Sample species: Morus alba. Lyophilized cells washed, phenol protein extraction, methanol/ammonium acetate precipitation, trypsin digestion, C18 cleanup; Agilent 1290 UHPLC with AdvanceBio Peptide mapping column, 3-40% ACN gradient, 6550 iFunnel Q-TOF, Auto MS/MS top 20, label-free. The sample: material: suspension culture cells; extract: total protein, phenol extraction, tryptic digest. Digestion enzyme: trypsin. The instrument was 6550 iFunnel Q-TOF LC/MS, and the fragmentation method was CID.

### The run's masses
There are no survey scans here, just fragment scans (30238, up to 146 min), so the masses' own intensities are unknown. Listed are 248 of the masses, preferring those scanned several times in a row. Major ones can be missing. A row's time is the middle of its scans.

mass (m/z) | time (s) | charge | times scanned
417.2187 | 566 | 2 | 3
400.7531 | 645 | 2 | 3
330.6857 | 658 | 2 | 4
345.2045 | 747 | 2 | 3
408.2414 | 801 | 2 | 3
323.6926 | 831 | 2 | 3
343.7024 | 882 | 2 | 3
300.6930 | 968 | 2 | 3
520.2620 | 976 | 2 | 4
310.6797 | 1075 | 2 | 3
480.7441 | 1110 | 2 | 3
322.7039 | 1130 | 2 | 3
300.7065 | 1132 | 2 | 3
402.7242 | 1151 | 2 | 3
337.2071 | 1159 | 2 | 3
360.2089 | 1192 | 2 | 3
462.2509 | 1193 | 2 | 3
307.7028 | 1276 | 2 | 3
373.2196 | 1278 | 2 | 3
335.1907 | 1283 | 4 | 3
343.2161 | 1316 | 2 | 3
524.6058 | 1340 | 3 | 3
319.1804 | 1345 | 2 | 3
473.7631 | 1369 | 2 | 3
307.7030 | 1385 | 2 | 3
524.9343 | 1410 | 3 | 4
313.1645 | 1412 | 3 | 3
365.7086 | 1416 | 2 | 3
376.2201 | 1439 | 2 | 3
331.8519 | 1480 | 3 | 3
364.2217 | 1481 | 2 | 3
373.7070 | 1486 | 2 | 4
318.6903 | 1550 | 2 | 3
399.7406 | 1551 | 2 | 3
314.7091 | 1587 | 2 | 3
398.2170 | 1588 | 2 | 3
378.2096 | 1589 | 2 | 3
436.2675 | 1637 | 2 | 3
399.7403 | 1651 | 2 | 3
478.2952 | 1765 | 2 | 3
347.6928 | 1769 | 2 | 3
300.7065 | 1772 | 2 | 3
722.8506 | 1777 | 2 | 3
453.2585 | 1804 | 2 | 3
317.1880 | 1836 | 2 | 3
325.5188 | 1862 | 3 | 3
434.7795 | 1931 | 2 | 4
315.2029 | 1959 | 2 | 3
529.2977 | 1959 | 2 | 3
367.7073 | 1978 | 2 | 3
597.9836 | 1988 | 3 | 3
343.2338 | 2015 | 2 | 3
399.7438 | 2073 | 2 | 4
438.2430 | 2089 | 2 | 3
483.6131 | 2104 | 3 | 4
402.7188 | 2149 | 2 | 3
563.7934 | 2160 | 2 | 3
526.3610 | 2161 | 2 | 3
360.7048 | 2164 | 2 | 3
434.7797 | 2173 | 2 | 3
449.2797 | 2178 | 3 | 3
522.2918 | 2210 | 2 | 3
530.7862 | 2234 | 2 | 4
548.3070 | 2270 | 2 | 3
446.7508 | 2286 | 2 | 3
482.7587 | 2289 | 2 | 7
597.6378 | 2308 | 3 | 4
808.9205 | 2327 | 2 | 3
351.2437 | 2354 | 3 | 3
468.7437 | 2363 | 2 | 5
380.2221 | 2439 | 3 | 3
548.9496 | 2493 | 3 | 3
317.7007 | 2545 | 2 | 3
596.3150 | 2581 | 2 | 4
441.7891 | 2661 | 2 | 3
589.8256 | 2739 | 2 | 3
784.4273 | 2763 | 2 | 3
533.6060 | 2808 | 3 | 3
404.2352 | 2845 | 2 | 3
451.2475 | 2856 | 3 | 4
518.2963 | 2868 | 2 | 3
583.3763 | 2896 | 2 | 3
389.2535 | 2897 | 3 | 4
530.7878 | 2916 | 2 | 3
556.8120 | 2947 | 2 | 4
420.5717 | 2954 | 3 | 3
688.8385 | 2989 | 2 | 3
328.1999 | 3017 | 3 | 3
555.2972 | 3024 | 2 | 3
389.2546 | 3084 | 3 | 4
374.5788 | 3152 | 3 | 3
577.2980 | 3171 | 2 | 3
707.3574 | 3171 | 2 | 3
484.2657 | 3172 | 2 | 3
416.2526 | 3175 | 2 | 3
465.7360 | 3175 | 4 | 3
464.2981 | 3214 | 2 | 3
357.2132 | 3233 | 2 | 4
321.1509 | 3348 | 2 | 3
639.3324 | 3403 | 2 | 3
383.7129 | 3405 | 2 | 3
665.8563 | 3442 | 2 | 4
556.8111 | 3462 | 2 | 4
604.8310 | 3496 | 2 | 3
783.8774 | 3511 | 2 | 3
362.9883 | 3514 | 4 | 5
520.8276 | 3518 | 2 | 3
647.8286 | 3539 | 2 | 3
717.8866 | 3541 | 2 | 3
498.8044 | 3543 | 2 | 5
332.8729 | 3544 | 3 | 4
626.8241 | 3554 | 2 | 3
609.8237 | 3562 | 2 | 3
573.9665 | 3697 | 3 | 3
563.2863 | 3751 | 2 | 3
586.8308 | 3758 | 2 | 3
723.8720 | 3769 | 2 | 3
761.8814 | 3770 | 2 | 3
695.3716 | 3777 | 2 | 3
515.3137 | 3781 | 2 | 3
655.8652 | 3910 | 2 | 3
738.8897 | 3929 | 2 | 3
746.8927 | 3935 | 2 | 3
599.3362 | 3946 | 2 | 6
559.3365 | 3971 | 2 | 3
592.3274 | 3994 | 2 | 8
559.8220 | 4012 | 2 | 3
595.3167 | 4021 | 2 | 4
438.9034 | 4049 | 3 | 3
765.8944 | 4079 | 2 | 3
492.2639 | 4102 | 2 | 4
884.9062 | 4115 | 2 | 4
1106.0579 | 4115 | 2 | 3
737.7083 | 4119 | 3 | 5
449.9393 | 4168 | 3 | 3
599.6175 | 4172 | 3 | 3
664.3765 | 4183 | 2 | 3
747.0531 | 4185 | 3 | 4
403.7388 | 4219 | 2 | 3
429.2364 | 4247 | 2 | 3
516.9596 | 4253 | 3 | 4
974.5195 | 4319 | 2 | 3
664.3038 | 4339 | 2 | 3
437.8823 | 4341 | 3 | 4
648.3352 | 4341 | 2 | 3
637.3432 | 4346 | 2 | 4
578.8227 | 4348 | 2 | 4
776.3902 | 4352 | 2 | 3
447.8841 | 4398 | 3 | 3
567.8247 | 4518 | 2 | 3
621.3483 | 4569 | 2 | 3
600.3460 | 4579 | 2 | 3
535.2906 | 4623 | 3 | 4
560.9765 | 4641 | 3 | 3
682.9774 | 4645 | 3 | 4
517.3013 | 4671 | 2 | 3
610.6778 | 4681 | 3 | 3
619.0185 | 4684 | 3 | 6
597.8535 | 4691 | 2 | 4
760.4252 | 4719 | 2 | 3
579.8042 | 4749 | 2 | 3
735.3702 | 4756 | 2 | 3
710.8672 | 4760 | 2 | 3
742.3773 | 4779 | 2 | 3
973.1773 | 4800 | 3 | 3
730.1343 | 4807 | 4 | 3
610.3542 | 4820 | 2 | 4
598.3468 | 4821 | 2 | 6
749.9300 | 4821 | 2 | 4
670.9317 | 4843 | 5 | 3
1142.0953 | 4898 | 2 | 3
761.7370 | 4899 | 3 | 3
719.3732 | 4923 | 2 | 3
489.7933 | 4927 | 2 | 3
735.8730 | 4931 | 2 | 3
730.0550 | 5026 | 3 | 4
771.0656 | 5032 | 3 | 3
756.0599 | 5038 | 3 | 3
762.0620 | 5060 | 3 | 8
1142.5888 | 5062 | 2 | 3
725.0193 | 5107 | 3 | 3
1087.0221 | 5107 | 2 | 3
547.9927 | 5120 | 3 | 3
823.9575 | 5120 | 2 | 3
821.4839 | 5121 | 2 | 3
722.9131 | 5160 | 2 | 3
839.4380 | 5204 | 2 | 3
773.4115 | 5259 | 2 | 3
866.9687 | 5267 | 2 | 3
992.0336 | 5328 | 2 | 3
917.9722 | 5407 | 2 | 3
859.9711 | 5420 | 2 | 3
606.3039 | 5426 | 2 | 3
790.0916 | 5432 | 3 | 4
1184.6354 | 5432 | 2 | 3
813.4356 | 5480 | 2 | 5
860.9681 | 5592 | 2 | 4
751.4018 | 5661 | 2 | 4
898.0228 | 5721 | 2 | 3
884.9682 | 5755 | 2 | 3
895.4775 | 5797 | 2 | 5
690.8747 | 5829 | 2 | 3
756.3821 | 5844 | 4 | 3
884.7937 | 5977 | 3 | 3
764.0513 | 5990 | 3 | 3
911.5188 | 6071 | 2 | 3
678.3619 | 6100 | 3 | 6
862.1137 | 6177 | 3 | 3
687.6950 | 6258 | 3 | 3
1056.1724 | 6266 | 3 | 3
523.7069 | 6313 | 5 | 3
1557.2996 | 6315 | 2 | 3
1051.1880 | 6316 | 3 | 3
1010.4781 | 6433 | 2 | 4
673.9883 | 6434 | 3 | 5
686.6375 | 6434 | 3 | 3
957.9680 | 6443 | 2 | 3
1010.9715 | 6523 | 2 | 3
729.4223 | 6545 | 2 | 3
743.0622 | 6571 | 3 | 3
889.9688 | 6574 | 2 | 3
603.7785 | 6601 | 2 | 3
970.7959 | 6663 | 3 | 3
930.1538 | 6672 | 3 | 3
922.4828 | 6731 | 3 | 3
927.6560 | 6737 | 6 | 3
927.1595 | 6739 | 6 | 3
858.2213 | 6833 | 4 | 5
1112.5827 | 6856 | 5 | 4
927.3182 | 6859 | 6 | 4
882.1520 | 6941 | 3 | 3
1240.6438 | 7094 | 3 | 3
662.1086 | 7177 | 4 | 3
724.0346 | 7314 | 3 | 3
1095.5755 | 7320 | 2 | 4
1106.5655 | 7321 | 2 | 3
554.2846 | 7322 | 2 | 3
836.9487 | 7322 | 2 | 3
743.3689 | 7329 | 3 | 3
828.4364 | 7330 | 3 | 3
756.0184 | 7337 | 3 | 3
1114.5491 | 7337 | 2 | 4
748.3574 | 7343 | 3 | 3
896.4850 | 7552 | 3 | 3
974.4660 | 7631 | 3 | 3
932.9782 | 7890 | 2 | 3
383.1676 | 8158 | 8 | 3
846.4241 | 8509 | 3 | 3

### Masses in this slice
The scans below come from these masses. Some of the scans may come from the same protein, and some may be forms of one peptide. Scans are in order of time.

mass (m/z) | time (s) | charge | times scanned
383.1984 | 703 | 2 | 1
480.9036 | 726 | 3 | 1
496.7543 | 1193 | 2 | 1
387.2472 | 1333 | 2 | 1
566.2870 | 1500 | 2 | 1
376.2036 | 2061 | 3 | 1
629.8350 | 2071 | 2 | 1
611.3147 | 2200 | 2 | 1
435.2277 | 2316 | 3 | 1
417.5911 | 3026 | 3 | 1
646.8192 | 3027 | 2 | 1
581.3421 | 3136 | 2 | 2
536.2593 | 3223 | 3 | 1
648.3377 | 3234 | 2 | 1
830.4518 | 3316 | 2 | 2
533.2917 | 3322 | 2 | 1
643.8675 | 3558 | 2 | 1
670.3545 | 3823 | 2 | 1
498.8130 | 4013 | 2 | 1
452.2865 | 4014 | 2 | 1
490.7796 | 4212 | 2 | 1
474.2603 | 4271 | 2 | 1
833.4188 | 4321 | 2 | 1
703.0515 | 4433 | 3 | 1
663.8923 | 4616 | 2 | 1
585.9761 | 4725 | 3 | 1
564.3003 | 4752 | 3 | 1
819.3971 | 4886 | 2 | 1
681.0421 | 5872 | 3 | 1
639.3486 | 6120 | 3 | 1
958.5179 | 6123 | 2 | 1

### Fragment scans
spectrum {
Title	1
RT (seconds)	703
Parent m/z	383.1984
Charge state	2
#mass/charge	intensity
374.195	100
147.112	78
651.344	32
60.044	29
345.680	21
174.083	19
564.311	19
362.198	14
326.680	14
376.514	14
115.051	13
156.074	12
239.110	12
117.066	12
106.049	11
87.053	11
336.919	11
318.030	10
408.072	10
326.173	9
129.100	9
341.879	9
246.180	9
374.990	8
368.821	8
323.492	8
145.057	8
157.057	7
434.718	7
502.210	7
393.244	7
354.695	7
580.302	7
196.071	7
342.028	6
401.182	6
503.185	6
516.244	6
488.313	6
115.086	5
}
Fragment annotation: y1 147.112; y2 246.180; y3 393.244; y5 564.311; y6 651.344; y6^2+ 326.173; b2 115.051; y7-H2O^2+ 345.680; b6-H2O 502.210; b6-NH3 503.185; a2 87.053; a3 174.083; precursor-H2O^2+ 374.195; imm. S 60.044
Best match: GGSGNFVK (prob. 0.98)
Protein: 6-phosphogluconate dehydrogenase, decarboxylating (L484_012090, W9S0V2, Morus notabilis)

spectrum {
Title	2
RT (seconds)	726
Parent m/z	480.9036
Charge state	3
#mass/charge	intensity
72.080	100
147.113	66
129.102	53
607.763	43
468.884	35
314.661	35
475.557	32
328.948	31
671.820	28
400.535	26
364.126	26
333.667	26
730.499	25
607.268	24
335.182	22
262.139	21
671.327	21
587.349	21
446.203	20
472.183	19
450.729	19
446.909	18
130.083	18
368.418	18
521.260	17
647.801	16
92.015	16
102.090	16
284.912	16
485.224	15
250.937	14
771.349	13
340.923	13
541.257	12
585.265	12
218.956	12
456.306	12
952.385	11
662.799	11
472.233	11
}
Fragment annotation: y1 147.113; y2 262.139; y11^2+ 607.268; y12^2+ 671.327; b4 472.233; b6^2+ 333.667; b12^2+ 647.801; y1-H2O 129.102; y12-NH3^2+ 662.799; imm. V 72.080
Best match: VKDEHGDGELVDK (prob. 0.99)
Protein: 6-phosphogluconate dehydrogenase, decarboxylating (L484_012090, W9S0V2, Morus notabilis)

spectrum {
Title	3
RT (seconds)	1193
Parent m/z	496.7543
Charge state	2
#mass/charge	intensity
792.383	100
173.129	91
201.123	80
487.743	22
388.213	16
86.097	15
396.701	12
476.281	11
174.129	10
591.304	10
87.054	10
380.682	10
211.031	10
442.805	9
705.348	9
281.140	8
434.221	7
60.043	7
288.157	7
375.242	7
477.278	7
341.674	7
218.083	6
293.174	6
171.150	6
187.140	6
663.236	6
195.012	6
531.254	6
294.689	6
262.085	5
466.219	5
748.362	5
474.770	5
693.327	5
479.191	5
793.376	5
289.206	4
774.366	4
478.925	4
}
Fragment annotation: y3 375.242; y4 476.281; y5 591.304; y6 705.348; y7 792.383; y7^2+ 396.701; b2 201.123; b3 288.157; y7-H2O 774.366; a1 60.043; a2 173.129; precursor-H2O^2+ 487.743; imm. L/I 86.097; imm. N 87.054
Best match: SISNDTLSR (prob. 0.99)
Protein: 65-kDa microtubule-associated protein 1 (L484_012448, W9R8X5, Morus notabilis)

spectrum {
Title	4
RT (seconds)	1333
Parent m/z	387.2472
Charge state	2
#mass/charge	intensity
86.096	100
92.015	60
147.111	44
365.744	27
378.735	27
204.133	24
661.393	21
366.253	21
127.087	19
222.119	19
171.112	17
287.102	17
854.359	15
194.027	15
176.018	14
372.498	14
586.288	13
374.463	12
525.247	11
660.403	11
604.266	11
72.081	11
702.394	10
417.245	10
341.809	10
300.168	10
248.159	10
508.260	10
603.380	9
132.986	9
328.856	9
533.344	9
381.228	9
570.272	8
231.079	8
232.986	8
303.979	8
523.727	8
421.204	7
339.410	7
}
Fragment annotation: y1 147.111; y2 248.159; y5 603.380; y6 660.403; b2 171.112; precursor-NH3^2+ 378.735; GAK[Carbamyl] internal 300.168; imm. L/I 86.096
Best match: LGAK[Carbamyl]LTK (prob. 0.85)
Protein: Adenosylhomocysteinase (L484_026840, W9R5W4, Morus notabilis)

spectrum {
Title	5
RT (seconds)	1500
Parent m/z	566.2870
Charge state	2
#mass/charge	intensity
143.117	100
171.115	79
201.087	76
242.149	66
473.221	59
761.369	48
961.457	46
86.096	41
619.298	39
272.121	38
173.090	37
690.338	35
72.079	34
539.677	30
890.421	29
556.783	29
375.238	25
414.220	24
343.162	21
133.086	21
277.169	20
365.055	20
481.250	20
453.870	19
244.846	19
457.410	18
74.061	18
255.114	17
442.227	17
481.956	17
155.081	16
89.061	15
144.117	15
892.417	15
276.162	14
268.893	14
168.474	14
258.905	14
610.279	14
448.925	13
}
Fragment annotation: y2 276.162; y3 375.238; y5 619.298; y6 690.338; y7 761.369; y8 890.421; y9 961.457; b2 171.115; b3 242.149; b5 442.227; a2 143.117; AE-CO internal 173.090; AE internal 201.087; AEA internal 272.121; AEAA internal 343.162; imm. V 72.079
Best match: AVAEAAEDVTR (prob. 0.99)
Protein: Polyadenylate-binding protein 2 (L484_000816, W9T2I8, Morus notabilis)

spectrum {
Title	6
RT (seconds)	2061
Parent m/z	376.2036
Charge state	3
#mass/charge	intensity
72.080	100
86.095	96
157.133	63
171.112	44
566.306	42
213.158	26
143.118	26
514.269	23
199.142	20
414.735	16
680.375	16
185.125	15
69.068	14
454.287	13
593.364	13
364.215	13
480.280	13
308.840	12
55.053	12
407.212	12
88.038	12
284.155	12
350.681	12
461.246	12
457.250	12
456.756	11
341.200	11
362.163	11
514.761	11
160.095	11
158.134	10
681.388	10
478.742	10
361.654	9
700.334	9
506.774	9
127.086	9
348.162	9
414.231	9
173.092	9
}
Fragment annotation: y5^2+ 284.155; y6 680.375; y7^2+ 414.231; y8^2+ 478.742; y9^2+ 514.269; b2 171.112; a2 143.118; imm. V 72.080; imm. L/I 86.095
Best match: VAEFLASHPR (prob. 0.95)
Protein: Cystathionine beta-lyase, chloroplastic (L484_001123, W9RN09, Morus notabilis)

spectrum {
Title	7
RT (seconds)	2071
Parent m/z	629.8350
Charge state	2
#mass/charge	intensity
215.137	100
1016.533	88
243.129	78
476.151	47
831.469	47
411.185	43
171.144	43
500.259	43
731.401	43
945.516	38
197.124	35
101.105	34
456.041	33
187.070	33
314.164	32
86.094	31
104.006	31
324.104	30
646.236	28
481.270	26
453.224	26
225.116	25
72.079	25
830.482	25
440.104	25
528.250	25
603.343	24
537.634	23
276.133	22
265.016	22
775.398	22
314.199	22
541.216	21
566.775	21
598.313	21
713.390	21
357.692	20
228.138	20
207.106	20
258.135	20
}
Fragment annotation: y5 603.343; y6 731.401; y9 1016.533; y6-H2O 713.390; y6-NH3^2+ 357.692; y9-NH3^2+ 500.259; b4-H2O 411.185; a2 215.137; imm. V 72.079
Best match: EIADVQSQIQK (prob. 0.99)
Protein: 65-kDa microtubule-associated protein 1 (L484_012448, W9R8X5, Morus notabilis)

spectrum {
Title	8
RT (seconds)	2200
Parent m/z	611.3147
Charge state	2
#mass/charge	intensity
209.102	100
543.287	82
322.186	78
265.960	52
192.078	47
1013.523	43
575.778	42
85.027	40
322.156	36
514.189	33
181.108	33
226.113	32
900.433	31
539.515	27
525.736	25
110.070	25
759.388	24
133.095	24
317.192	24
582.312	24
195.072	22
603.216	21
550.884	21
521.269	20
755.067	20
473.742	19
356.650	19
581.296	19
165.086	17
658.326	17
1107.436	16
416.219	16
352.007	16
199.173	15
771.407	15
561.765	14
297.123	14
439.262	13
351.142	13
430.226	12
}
Fragment annotation: y3 317.192; y5 543.287; y8 900.433; y9 1013.523; b2 209.102; b3 322.186; a2 181.108; imm. H 110.070
Best match: AHIEIDPEAAR (prob. 0.99)
Protein: 65-kDa microtubule-associated protein 1 (L484_012448, W9R8X5, Morus notabilis)

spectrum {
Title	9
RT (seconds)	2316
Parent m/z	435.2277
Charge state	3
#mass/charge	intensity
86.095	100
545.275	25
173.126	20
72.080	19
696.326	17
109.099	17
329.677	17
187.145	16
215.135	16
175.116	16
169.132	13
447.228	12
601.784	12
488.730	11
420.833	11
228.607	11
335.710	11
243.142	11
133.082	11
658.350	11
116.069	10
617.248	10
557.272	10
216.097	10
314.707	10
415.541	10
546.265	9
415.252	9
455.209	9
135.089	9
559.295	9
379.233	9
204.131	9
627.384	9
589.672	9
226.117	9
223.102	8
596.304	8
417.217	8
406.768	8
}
Fragment annotation: y2 204.131; y9^2+ 488.730; y10^2+ 545.275; b2 215.135; b4 415.252; a2 187.145; imm. V 72.080; imm. L/I 86.095
Best match: LTLSYVGNHDGK (prob. 0.90)
Protein: Purple acid phosphatase (L484_000649, W9SPY4, Morus notabilis)

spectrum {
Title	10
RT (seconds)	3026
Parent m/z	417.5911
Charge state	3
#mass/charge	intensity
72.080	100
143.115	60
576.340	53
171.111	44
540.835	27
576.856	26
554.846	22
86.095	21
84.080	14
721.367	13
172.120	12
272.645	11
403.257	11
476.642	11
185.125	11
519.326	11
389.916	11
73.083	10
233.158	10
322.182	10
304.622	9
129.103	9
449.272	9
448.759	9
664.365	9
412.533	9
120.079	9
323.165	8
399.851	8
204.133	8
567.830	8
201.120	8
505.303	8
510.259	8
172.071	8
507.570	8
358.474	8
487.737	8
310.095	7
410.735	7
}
Fragment annotation: no ion series assigned
Best match: no reliable match

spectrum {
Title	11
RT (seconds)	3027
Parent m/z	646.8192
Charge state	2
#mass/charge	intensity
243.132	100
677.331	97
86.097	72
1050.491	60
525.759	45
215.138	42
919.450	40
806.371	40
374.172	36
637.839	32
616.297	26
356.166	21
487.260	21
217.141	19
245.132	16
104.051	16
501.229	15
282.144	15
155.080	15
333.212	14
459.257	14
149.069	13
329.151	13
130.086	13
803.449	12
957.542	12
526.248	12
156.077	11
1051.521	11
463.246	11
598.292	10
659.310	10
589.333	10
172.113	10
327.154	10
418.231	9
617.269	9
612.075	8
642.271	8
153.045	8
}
Fragment annotation: y3 333.212; y6 677.331; y7 806.371; y8 919.450; y9 1050.491; y9^2+ 525.759; b2 243.132; b3 374.172; b4 487.260; b5 616.297; y1-NH3 130.086; y6-H2O 659.310; b3-H2O 356.166; b5-H2O 598.292; a2 215.138; ML internal 245.132; imm. L/I 86.097; imm. M 104.051
Best match: LEMLEPC[Carbamidomethyl]SSVK (prob. 0.99)
Protein: Cysteine synthase (L484_006184, W9QVD8, Morus notabilis)

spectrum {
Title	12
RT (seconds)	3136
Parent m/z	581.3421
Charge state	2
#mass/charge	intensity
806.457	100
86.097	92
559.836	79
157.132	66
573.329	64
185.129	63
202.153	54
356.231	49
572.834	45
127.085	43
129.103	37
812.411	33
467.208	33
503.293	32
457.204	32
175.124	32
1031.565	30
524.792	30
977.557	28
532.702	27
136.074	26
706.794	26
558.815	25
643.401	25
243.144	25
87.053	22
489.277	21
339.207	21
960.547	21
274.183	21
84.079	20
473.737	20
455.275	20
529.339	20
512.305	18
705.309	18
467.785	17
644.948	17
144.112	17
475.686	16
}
Fragment annotation: no ion series assigned
Best match: no reliable match

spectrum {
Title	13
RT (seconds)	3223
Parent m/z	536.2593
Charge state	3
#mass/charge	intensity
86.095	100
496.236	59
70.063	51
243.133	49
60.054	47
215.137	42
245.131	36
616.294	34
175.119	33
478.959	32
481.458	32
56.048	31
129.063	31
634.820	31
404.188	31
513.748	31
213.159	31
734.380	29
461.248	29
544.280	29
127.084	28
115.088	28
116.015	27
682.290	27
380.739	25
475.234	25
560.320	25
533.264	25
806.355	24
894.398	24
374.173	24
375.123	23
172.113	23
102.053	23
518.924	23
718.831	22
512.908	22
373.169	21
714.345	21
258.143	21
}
Relative to scan 11, this peptide measures about 314.13 Da heavier. Shared peaks include scan 11's b2, b3 and b5.
Fragment annotation: y1 175.119; y3 461.248; y4 560.320; y6 734.380; y7 894.398; y8^2+ 496.236; b2 243.133; b3 374.173; b5 616.294; a2 215.137; imm. P 70.063; imm. L/I 86.095
Best match: LEMLEPC[Carbamidomethyl]SSVK[Carbamyl]DR (prob. 0.90)
Protein: Cysteine synthase (L484_006184, W9QVD8, Morus notabilis)

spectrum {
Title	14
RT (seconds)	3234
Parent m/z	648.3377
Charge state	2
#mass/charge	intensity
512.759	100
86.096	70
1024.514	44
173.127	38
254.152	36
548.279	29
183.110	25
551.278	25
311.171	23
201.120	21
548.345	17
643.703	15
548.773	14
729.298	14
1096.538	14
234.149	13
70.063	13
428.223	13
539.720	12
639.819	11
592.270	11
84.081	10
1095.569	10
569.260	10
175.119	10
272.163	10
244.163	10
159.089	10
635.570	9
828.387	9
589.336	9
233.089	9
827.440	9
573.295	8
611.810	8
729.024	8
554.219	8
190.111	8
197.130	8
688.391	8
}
Fragment annotation: y2 234.149; y5 551.278; y7 828.387; y9 1024.514; y9^2+ 512.759; y10 1095.569; y10^2+ 548.279; b2 201.120; b3 272.163; b2-H2O 183.110; b3-H2O 254.152; b8-NH3 827.440; a2 173.127; a3 244.163; precursor-NH3^2+ 639.819; PV internal 197.130; PVN internal 311.171; imm. P 70.063; imm. K-NH3 84.081; imm. L/I 86.096
Best match: LSAPVNYVSMSK (prob. 0.90)
Protein: 65-kDa microtubule-associated protein 1 (L484_012448, W9R8X5, Morus notabilis)

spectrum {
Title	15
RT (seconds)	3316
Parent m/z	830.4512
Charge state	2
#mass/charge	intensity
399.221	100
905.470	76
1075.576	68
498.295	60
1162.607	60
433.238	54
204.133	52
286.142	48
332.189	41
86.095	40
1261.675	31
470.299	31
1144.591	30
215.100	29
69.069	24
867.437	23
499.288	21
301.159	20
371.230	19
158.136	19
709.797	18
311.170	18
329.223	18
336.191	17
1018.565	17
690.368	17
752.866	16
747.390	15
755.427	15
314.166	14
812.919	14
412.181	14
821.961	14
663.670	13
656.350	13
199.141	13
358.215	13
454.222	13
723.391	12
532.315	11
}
Fragment annotation: y2 204.133; y4 332.189; y5 433.238; y6 532.315; y8 690.368; y9 747.390; y11 905.470; y12 1018.565; y13 1075.576; y14 1162.607; y15 1261.675; y17^2+ 723.391; b2 215.100; b3 286.142; b4 399.221; b5 498.295; b8 755.427; y14-H2O 1144.591; a4 371.230; a5 470.299; imm. L/I 86.095
Best match: VDALVSGIGTGGTVTGAGK (prob. 0.99)
Protein: Cysteine synthase (L484_006184, W9QVD8, Morus notabilis)

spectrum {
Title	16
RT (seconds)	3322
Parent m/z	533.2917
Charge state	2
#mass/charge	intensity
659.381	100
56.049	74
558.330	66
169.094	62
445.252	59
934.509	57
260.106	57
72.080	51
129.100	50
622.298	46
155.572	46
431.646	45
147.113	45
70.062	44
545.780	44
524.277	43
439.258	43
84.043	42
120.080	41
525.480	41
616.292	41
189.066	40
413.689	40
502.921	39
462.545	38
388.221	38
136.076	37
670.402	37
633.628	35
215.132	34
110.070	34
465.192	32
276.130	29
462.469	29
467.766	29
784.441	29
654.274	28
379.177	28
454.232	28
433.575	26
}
Fragment annotation: no ion series assigned
Best match: unknown

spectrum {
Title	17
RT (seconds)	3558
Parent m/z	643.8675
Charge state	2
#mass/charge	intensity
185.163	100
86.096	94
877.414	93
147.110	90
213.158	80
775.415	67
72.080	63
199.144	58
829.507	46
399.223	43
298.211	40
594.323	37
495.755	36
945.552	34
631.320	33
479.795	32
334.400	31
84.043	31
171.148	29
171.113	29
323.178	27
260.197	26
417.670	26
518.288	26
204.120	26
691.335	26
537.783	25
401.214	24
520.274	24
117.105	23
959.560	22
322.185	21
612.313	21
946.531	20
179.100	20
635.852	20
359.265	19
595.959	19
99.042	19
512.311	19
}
Fragment annotation: y1 147.110; y4 518.288; y7 775.415; y10^2+ 537.783; y11^2+ 594.323; b2 213.158; b4 399.223; b5 512.311; a2 185.163; imm. V 72.080; imm. E-H2O 84.043; imm. L/I 86.096
Best match: VIEGIASVELEK (prob. 0.90)
Protein: Uncharacterized protein (L484_003497, W9SEN2, Morus notabilis)

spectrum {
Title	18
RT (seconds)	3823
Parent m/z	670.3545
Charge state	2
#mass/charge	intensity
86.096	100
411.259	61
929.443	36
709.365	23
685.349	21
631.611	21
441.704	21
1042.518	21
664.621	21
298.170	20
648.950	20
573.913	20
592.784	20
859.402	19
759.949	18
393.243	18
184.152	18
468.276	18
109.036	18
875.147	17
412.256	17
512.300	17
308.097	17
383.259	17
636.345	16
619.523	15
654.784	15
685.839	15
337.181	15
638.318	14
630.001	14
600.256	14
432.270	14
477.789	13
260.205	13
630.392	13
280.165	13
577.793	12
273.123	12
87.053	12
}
Fragment annotation: y6 709.365; y8 929.443; y9 1042.518; b3 298.170; b4 411.259; b5 468.276; b3-H2O 280.165; b4-H2O 393.243; a4 383.259; imm. L/I 86.096; imm. N 87.053
Best match: SPLLGYNYSLGR (prob. 0.90)
Protein: RNA-binding protein Musashi-2-like protein (L484_009513, W9R476, Morus notabilis)

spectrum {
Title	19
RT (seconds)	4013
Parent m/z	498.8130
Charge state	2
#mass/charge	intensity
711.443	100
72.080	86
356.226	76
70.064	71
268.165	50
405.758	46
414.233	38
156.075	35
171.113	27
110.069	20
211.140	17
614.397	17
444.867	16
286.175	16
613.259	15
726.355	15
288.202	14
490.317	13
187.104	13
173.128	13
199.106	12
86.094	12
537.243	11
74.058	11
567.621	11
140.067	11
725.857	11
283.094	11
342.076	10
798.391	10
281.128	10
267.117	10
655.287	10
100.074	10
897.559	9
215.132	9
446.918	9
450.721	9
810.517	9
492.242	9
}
Fragment annotation: y2 288.202; y5 614.397; y6 711.443; y6^2+ 356.226; y7 810.517; y7^2+ 405.758; y8 897.559; b3 286.175; b3-H2O 268.165; imm. P 70.064; imm. V 72.080; imm. L/I 86.094
Best match: VSVPLVNLR (prob. 0.99)
Protein: Purple acid phosphatase (L484_000649, W9SPY4, Morus notabilis)

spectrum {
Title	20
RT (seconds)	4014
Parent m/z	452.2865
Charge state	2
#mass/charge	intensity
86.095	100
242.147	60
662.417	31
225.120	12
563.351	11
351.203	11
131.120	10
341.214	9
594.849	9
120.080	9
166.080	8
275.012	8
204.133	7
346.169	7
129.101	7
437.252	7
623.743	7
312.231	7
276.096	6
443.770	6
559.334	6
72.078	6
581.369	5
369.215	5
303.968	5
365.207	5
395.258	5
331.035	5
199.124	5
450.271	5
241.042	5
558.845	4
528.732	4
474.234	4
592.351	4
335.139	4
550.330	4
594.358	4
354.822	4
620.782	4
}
Fragment annotation: y2 204.133; y3 351.203; y4 450.271; y5 563.351; y6 662.417; b2 242.147; b3 341.214; y1-H2O 129.101; b2-NH3 225.120; precursor-NH3^2+ 443.770; imm. V 72.078; imm. L/I 86.095; imm. F 120.080
Best match: LQVLVFGK (prob. 0.99)
Protein: ADP/ATP translocase (L484_015275, W9RQZ1, Morus notabilis)

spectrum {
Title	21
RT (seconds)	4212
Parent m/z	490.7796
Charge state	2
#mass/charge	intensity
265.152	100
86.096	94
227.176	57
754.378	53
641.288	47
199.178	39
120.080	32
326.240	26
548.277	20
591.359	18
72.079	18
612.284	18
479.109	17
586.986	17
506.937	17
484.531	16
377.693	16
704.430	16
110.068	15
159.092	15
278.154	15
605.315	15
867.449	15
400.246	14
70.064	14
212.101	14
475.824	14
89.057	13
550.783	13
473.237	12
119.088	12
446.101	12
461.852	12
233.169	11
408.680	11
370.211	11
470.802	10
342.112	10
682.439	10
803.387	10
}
Fragment annotation: y5 641.288; y6 754.378; y6^2+ 377.693; y7 867.449; b2 227.176; a2 199.178; imm. L/I 86.096; imm. F 120.080
Best match: ILIFMDTK (prob. 0.90)
Protein: a variant or close relative of RNA helicase (L484_014542, W9RRE4, Morus notabilis)

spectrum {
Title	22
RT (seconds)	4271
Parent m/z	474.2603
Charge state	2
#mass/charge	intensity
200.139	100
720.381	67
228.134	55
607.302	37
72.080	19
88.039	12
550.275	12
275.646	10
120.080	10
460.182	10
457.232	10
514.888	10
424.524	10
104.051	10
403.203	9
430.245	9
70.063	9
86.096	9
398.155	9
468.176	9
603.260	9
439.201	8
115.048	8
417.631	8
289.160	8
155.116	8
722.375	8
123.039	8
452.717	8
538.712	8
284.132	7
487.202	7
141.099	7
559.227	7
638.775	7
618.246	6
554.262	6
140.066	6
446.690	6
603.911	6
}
Fragment annotation: y5 607.302; y6 720.381; b2 228.134; a2 200.139; imm. L/I 86.096
Best match: NIISKC[Carbamidomethyl]GR (prob. 0.20) / NILGFPMR (prob. 0.15)
The evidence is split between these peptides.

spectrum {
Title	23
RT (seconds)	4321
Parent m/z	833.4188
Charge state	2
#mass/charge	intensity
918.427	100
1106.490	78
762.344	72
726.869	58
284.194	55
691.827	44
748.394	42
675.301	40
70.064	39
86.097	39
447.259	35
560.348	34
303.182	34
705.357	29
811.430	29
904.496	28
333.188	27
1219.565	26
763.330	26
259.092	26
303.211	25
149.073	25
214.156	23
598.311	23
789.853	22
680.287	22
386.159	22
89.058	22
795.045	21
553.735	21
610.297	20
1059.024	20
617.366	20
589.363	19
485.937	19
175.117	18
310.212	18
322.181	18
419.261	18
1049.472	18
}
Fragment annotation: y1 175.117; y3 303.182; y7 675.301; y8 762.344; y10 918.427; y11 1049.472; y12 1106.490; y13 1219.565; y13^2+ 610.297; y14^2+ 691.827; b3 284.194; b4 447.259; b5 560.348; b6 617.366; b7 748.394; b9 904.496; EE internal 259.092; imm. L/I 86.097
Best match: GILYLGMGVSGGEEGAR (prob. 0.50) / GLLYLGMGVSGGEEGAR (prob. 0.50)
The sequence fits with Ile and with Leu.
Protein: 6-phosphogluconate dehydrogenase, decarboxylating (L484_012090, W9S0V2, Morus notabilis)

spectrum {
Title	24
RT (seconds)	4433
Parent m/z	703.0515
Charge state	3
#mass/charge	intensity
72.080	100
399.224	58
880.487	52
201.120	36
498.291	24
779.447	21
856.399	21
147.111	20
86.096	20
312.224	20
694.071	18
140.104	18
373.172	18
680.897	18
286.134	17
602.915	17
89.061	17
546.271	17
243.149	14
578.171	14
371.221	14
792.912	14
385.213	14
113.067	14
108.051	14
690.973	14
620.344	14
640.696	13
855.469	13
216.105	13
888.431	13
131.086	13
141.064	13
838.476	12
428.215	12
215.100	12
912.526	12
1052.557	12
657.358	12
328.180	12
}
Fragment annotation: y1 147.111; y7 779.447; y8 880.487; b2 215.100; b4 399.224; b5 498.291; imm. V 72.080; imm. L/I 86.096
Best match: VDALVSGIGTGGTVTGAGK[Carbamyl]YLK (prob. 0.20) / VDALVSGIGTGGTVTGAGKYLK[Carbamyl] (prob. 0.15)
The site of the modification is ambiguous.
Protein: Cysteine synthase (L484_006184, W9QVD8, Morus notabilis), if the peptide is right

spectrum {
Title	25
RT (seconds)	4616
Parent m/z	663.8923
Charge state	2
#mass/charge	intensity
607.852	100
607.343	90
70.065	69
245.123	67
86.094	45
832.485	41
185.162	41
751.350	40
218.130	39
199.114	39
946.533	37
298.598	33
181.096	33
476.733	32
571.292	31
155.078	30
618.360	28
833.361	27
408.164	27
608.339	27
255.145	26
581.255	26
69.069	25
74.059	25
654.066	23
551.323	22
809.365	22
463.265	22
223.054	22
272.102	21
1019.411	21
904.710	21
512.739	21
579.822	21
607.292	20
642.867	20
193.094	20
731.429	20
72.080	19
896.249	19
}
Fragment annotation: y6 618.360; y7 731.429; y8 832.485; y9 946.533; y12^2+ 607.343; y2-NH3 245.123; imm. P 70.065; imm. V 72.080; imm. T 74.059; imm. L/I 86.094
Best match: IPGLNTLGVSLSR (prob. 0.90)
Protein: Germin-like protein (L484_022674, W9RKU9, Morus notabilis)

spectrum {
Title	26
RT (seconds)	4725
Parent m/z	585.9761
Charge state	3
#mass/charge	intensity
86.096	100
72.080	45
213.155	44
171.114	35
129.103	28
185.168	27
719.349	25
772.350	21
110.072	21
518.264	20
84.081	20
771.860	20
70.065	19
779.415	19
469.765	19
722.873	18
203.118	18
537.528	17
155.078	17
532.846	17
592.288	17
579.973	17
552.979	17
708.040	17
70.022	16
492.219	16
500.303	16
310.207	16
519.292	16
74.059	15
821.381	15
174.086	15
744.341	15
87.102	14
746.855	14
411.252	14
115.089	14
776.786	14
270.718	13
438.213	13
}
Fragment annotation: no ion series assigned
Best match: none found

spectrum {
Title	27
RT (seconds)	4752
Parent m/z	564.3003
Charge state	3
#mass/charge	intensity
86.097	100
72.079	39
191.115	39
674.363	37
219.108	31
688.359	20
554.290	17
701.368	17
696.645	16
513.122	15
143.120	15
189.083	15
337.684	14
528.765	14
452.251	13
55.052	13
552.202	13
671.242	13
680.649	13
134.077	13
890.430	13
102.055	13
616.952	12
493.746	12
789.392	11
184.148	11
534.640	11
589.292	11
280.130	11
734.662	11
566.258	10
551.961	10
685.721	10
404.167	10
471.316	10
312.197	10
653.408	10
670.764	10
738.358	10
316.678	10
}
Fragment annotation: y6 674.363; y6^2+ 337.684; y7 789.392; y8 890.430; b2 219.108; b6 589.292; b7 688.359; y9-NH3^2+ 493.746; a2 191.115; imm. V 72.079; imm. L/I 86.097; imm. E 102.055
Best match: AFGAELVLTDPAKGMK[Carbamyl] (prob. 0.35)
Protein: Cysteine synthase (L484_006184, W9QVD8, Morus notabilis), if the peptide is right

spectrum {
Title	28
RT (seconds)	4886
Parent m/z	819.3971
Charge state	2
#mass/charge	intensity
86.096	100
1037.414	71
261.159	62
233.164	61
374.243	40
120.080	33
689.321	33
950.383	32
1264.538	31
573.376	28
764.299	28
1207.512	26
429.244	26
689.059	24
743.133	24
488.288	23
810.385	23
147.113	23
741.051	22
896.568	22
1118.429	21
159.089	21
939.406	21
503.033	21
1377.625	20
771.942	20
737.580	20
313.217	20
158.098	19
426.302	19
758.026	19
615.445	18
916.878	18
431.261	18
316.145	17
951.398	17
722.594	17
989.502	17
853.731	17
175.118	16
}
Fragment annotation: y1 175.118; y6 764.299; y7 950.383; y8 1037.414; y10 1207.512; y11 1264.538; y12 1377.625; y12^2+ 689.321; b2 261.159; b3 374.243; b4 431.261; b5 488.288; b9 989.502; a2 233.164; precursor-H2O^2+ 810.385; imm. L/I 86.096; imm. F 120.080; imm. W 159.089
Best match: LFIGGISWDTDEER (prob. 0.99)
Protein: RNA-binding protein Musashi-2-like protein (L484_009513, W9R476, Morus notabilis)

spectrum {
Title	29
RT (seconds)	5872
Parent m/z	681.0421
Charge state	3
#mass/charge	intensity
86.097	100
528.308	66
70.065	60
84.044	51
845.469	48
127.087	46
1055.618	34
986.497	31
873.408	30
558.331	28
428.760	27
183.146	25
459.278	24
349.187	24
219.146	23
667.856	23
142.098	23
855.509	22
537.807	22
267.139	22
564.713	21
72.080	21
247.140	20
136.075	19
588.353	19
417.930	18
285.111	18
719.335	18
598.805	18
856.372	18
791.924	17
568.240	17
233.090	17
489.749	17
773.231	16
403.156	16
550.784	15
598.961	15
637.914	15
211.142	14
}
Fragment annotation: y5 558.331; y8 845.469; y10 1055.618; y10^2+ 528.308; b3 403.156; b7 873.408; b8 986.497; b10^2+ 598.805; b14^2+ 791.924; b7-NH3 856.372; IP-CO internal 183.146; IP internal 211.142; imm. P 70.065; imm. V 72.080; imm. E-H2O 84.044; imm. L/I 86.097
Best match: IC[Carbamidomethyl]EAIDK[Carbamyl]IPLSSLVIGNR (prob. 0.35)
Protein: MaUSP1-like protein (A0A9E8MGS8, Morus alba), if the peptide is right

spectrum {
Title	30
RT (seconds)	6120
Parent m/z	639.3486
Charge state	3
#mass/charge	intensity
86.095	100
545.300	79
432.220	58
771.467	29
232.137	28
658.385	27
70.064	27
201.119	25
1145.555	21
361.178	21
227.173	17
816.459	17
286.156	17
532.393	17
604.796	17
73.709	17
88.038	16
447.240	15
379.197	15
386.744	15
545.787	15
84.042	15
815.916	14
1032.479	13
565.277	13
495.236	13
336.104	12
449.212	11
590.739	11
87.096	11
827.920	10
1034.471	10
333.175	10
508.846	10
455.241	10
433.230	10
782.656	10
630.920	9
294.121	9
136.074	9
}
Fragment annotation: y2 232.137; y3 361.178; y4 432.220; y5 545.300; y6 658.385; y7 771.467; b2 286.156; b3 433.230; b9 1032.479; b10 1145.555; II internal 227.173; imm. P 70.064; imm. L/I 86.095
Best match: WVFPETNTGIIILAEGR (prob. 0.99)
Protein: Adenosylhomocysteinase (L484_026840, W9R5W4, Morus notabilis)

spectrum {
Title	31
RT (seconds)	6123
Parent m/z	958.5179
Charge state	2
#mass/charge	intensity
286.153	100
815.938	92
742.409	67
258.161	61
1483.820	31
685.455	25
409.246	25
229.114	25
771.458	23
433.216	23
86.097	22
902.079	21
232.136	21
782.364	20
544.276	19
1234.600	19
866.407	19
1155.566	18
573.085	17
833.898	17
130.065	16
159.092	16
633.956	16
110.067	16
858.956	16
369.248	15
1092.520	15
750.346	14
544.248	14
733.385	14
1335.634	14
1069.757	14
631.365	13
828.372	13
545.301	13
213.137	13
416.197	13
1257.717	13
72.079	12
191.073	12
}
Same neutral mass as scan 30, in a different charge state and at about the same time. The peaks in common include that scan's b2, y2, y5 and y7.
Fragment annotation: y2 232.136; y5 545.301; y7 771.458; y12 1257.717; y14 1483.820; y14^2+ 742.409; y15^2+ 815.938; b2 286.153; b3 433.216; y14-H2O^2+ 733.385; a2 258.161; imm. V 72.079; imm. L/I 86.097; imm. W 159.092
Best match: WVFPETNTGIIILAEGR (prob. 0.90)
Protein: Adenosylhomocysteinase (L484_026840, W9R5W4, Morus notabilis)

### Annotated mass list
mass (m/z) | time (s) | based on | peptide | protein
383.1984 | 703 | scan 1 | GGSGNFVK | 6-phosphogluconate dehydrogenase, decarboxylating (W9S0V2)
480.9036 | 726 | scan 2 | VKDEHGDGELVDK | 6-phosphogluconate dehydrogenase, decarboxylating (W9S0V2)
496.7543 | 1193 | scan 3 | SISNDTLSR | 65-kDa microtubule-associated protein 1 (W9R8X5)
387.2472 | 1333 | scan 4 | LGAK[Carbamyl]LTK | Adenosylhomocysteinase (W9R5W4)
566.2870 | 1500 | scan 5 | AVAEAAEDVTR | Polyadenylate-binding protein 2 (W9T2I8)
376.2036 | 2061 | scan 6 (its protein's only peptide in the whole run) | VAEFLASHPR | Cystathionine beta-lyase, chloroplastic (W9RN09) (rests on one peptide)
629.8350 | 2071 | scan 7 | EIADVQSQIQK | 65-kDa microtubule-associated protein 1 (W9R8X5)
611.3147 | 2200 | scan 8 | AHIEIDPEAAR | 65-kDa microtubule-associated protein 1 (W9R8X5)
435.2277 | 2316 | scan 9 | LTLSYVGNHDGK | Purple acid phosphatase (W9SPY4)
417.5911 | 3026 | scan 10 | unassigned | -
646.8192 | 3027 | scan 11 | LEMLEPC[Carbamidomethyl]SSVK | Cysteine synthase (W9QVD8)
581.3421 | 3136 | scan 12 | unassigned | -
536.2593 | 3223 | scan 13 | LEMLEPC[Carbamidomethyl]SSVK[Carbamyl]DR | Cysteine synthase (W9QVD8)
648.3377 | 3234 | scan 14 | LSAPVNYVSMSK | 65-kDa microtubule-associated protein 1 (W9R8X5)
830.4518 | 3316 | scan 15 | VDALVSGIGTGGTVTGAGK | Cysteine synthase (W9QVD8)
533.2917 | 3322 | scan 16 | unassigned | -
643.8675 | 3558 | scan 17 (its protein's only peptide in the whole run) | VIEGIASVELEK | Uncharacterized protein (W9SEN2) (rests on one peptide)
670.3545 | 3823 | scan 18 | SPLLGYNYSLGR | RNA-binding protein Musashi-2-like protein (W9R476)
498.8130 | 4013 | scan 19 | VSVPLVNLR | Purple acid phosphatase (W9SPY4)
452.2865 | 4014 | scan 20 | LQVLVFGK | ADP/ATP translocase (W9RQZ1)
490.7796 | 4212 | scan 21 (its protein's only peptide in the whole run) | ILIFMDTK | a variant or close relative of RNA helicase (W9RRE4) (rests on one peptide)
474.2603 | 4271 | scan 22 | NIISKC[Carbamidomethyl]GR (only a guess) | -
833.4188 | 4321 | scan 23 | GILYLGMGVSGGEEGAR (I or L uncertain) | 6-phosphogluconate dehydrogenase, decarboxylating (W9S0V2)
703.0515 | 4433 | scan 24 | VDALVSGIGTGGTVTGAGK[Carbamyl]YLK (only a guess) | Cysteine synthase (W9QVD8), if the peptide is right
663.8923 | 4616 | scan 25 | IPGLNTLGVSLSR | Germin-like protein (W9RKU9)
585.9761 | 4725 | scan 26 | unassigned | -
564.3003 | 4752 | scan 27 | AFGAELVLTDPAKGMK[Carbamyl] (only a guess) | Cysteine synthase (W9QVD8), if the peptide is right
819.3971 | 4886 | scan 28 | LFIGGISWDTDEER | RNA-binding protein Musashi-2-like protein (W9R476)
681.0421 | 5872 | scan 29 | IC[Carbamidomethyl]EAIDK[Carbamyl]IPLSSLVIGNR (only a guess) | MaUSP1-like protein (A0A9E8MGS8), if the peptide is right
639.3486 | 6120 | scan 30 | WVFPETNTGIIILAEGR | Adenosylhomocysteinase (W9R5W4)
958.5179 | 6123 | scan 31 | WVFPETNTGIIILAEGR | Adenosylhomocysteinase (W9R5W4)

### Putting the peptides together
- Scans 1, 2 and 23: 3 peptides of 6-phosphogluconate dehydrogenase, decarboxylating (L484_012090, W9S0V2, Morus notabilis). These scans cover residues 126-142, 182-189 and 247-259 of its 495 residues.
- Scans 3, 7, 8 and 14: 4 peptides of 65-kDa microtubule-associated protein 1 (L484_012448, W9R8X5, Morus notabilis). These scans cover residues 221-231, 321-329, 433-443 and 651-662 of its 679 residues.
- Scans 4, 30 and 31: 2 peptides of Adenosylhomocysteinase (L484_026840, W9R5W4, Morus notabilis). These scans cover residues 378-394 and 455-461 of its 485 residues.
- Scans 9 and 19: 2 peptides of Purple acid phosphatase (L484_000649, W9SPY4, Morus notabilis). These scans cover residues 92-100 and 595-606 of its 692 residues.
- Scans 11, 13 and 15: 3 peptides of Cysteine synthase (L484_006184, W9QVD8, Morus notabilis). These scans cover residues 39-51 and 176-194 of its 325 residues. Scans 24 and 27 may belong here too.
- Scans 18 and 28: 2 peptides of RNA-binding protein Musashi-2-like protein (L484_009513, W9R476, Morus notabilis). These scans cover residues 8-21 and 193-204 of its 487 residues.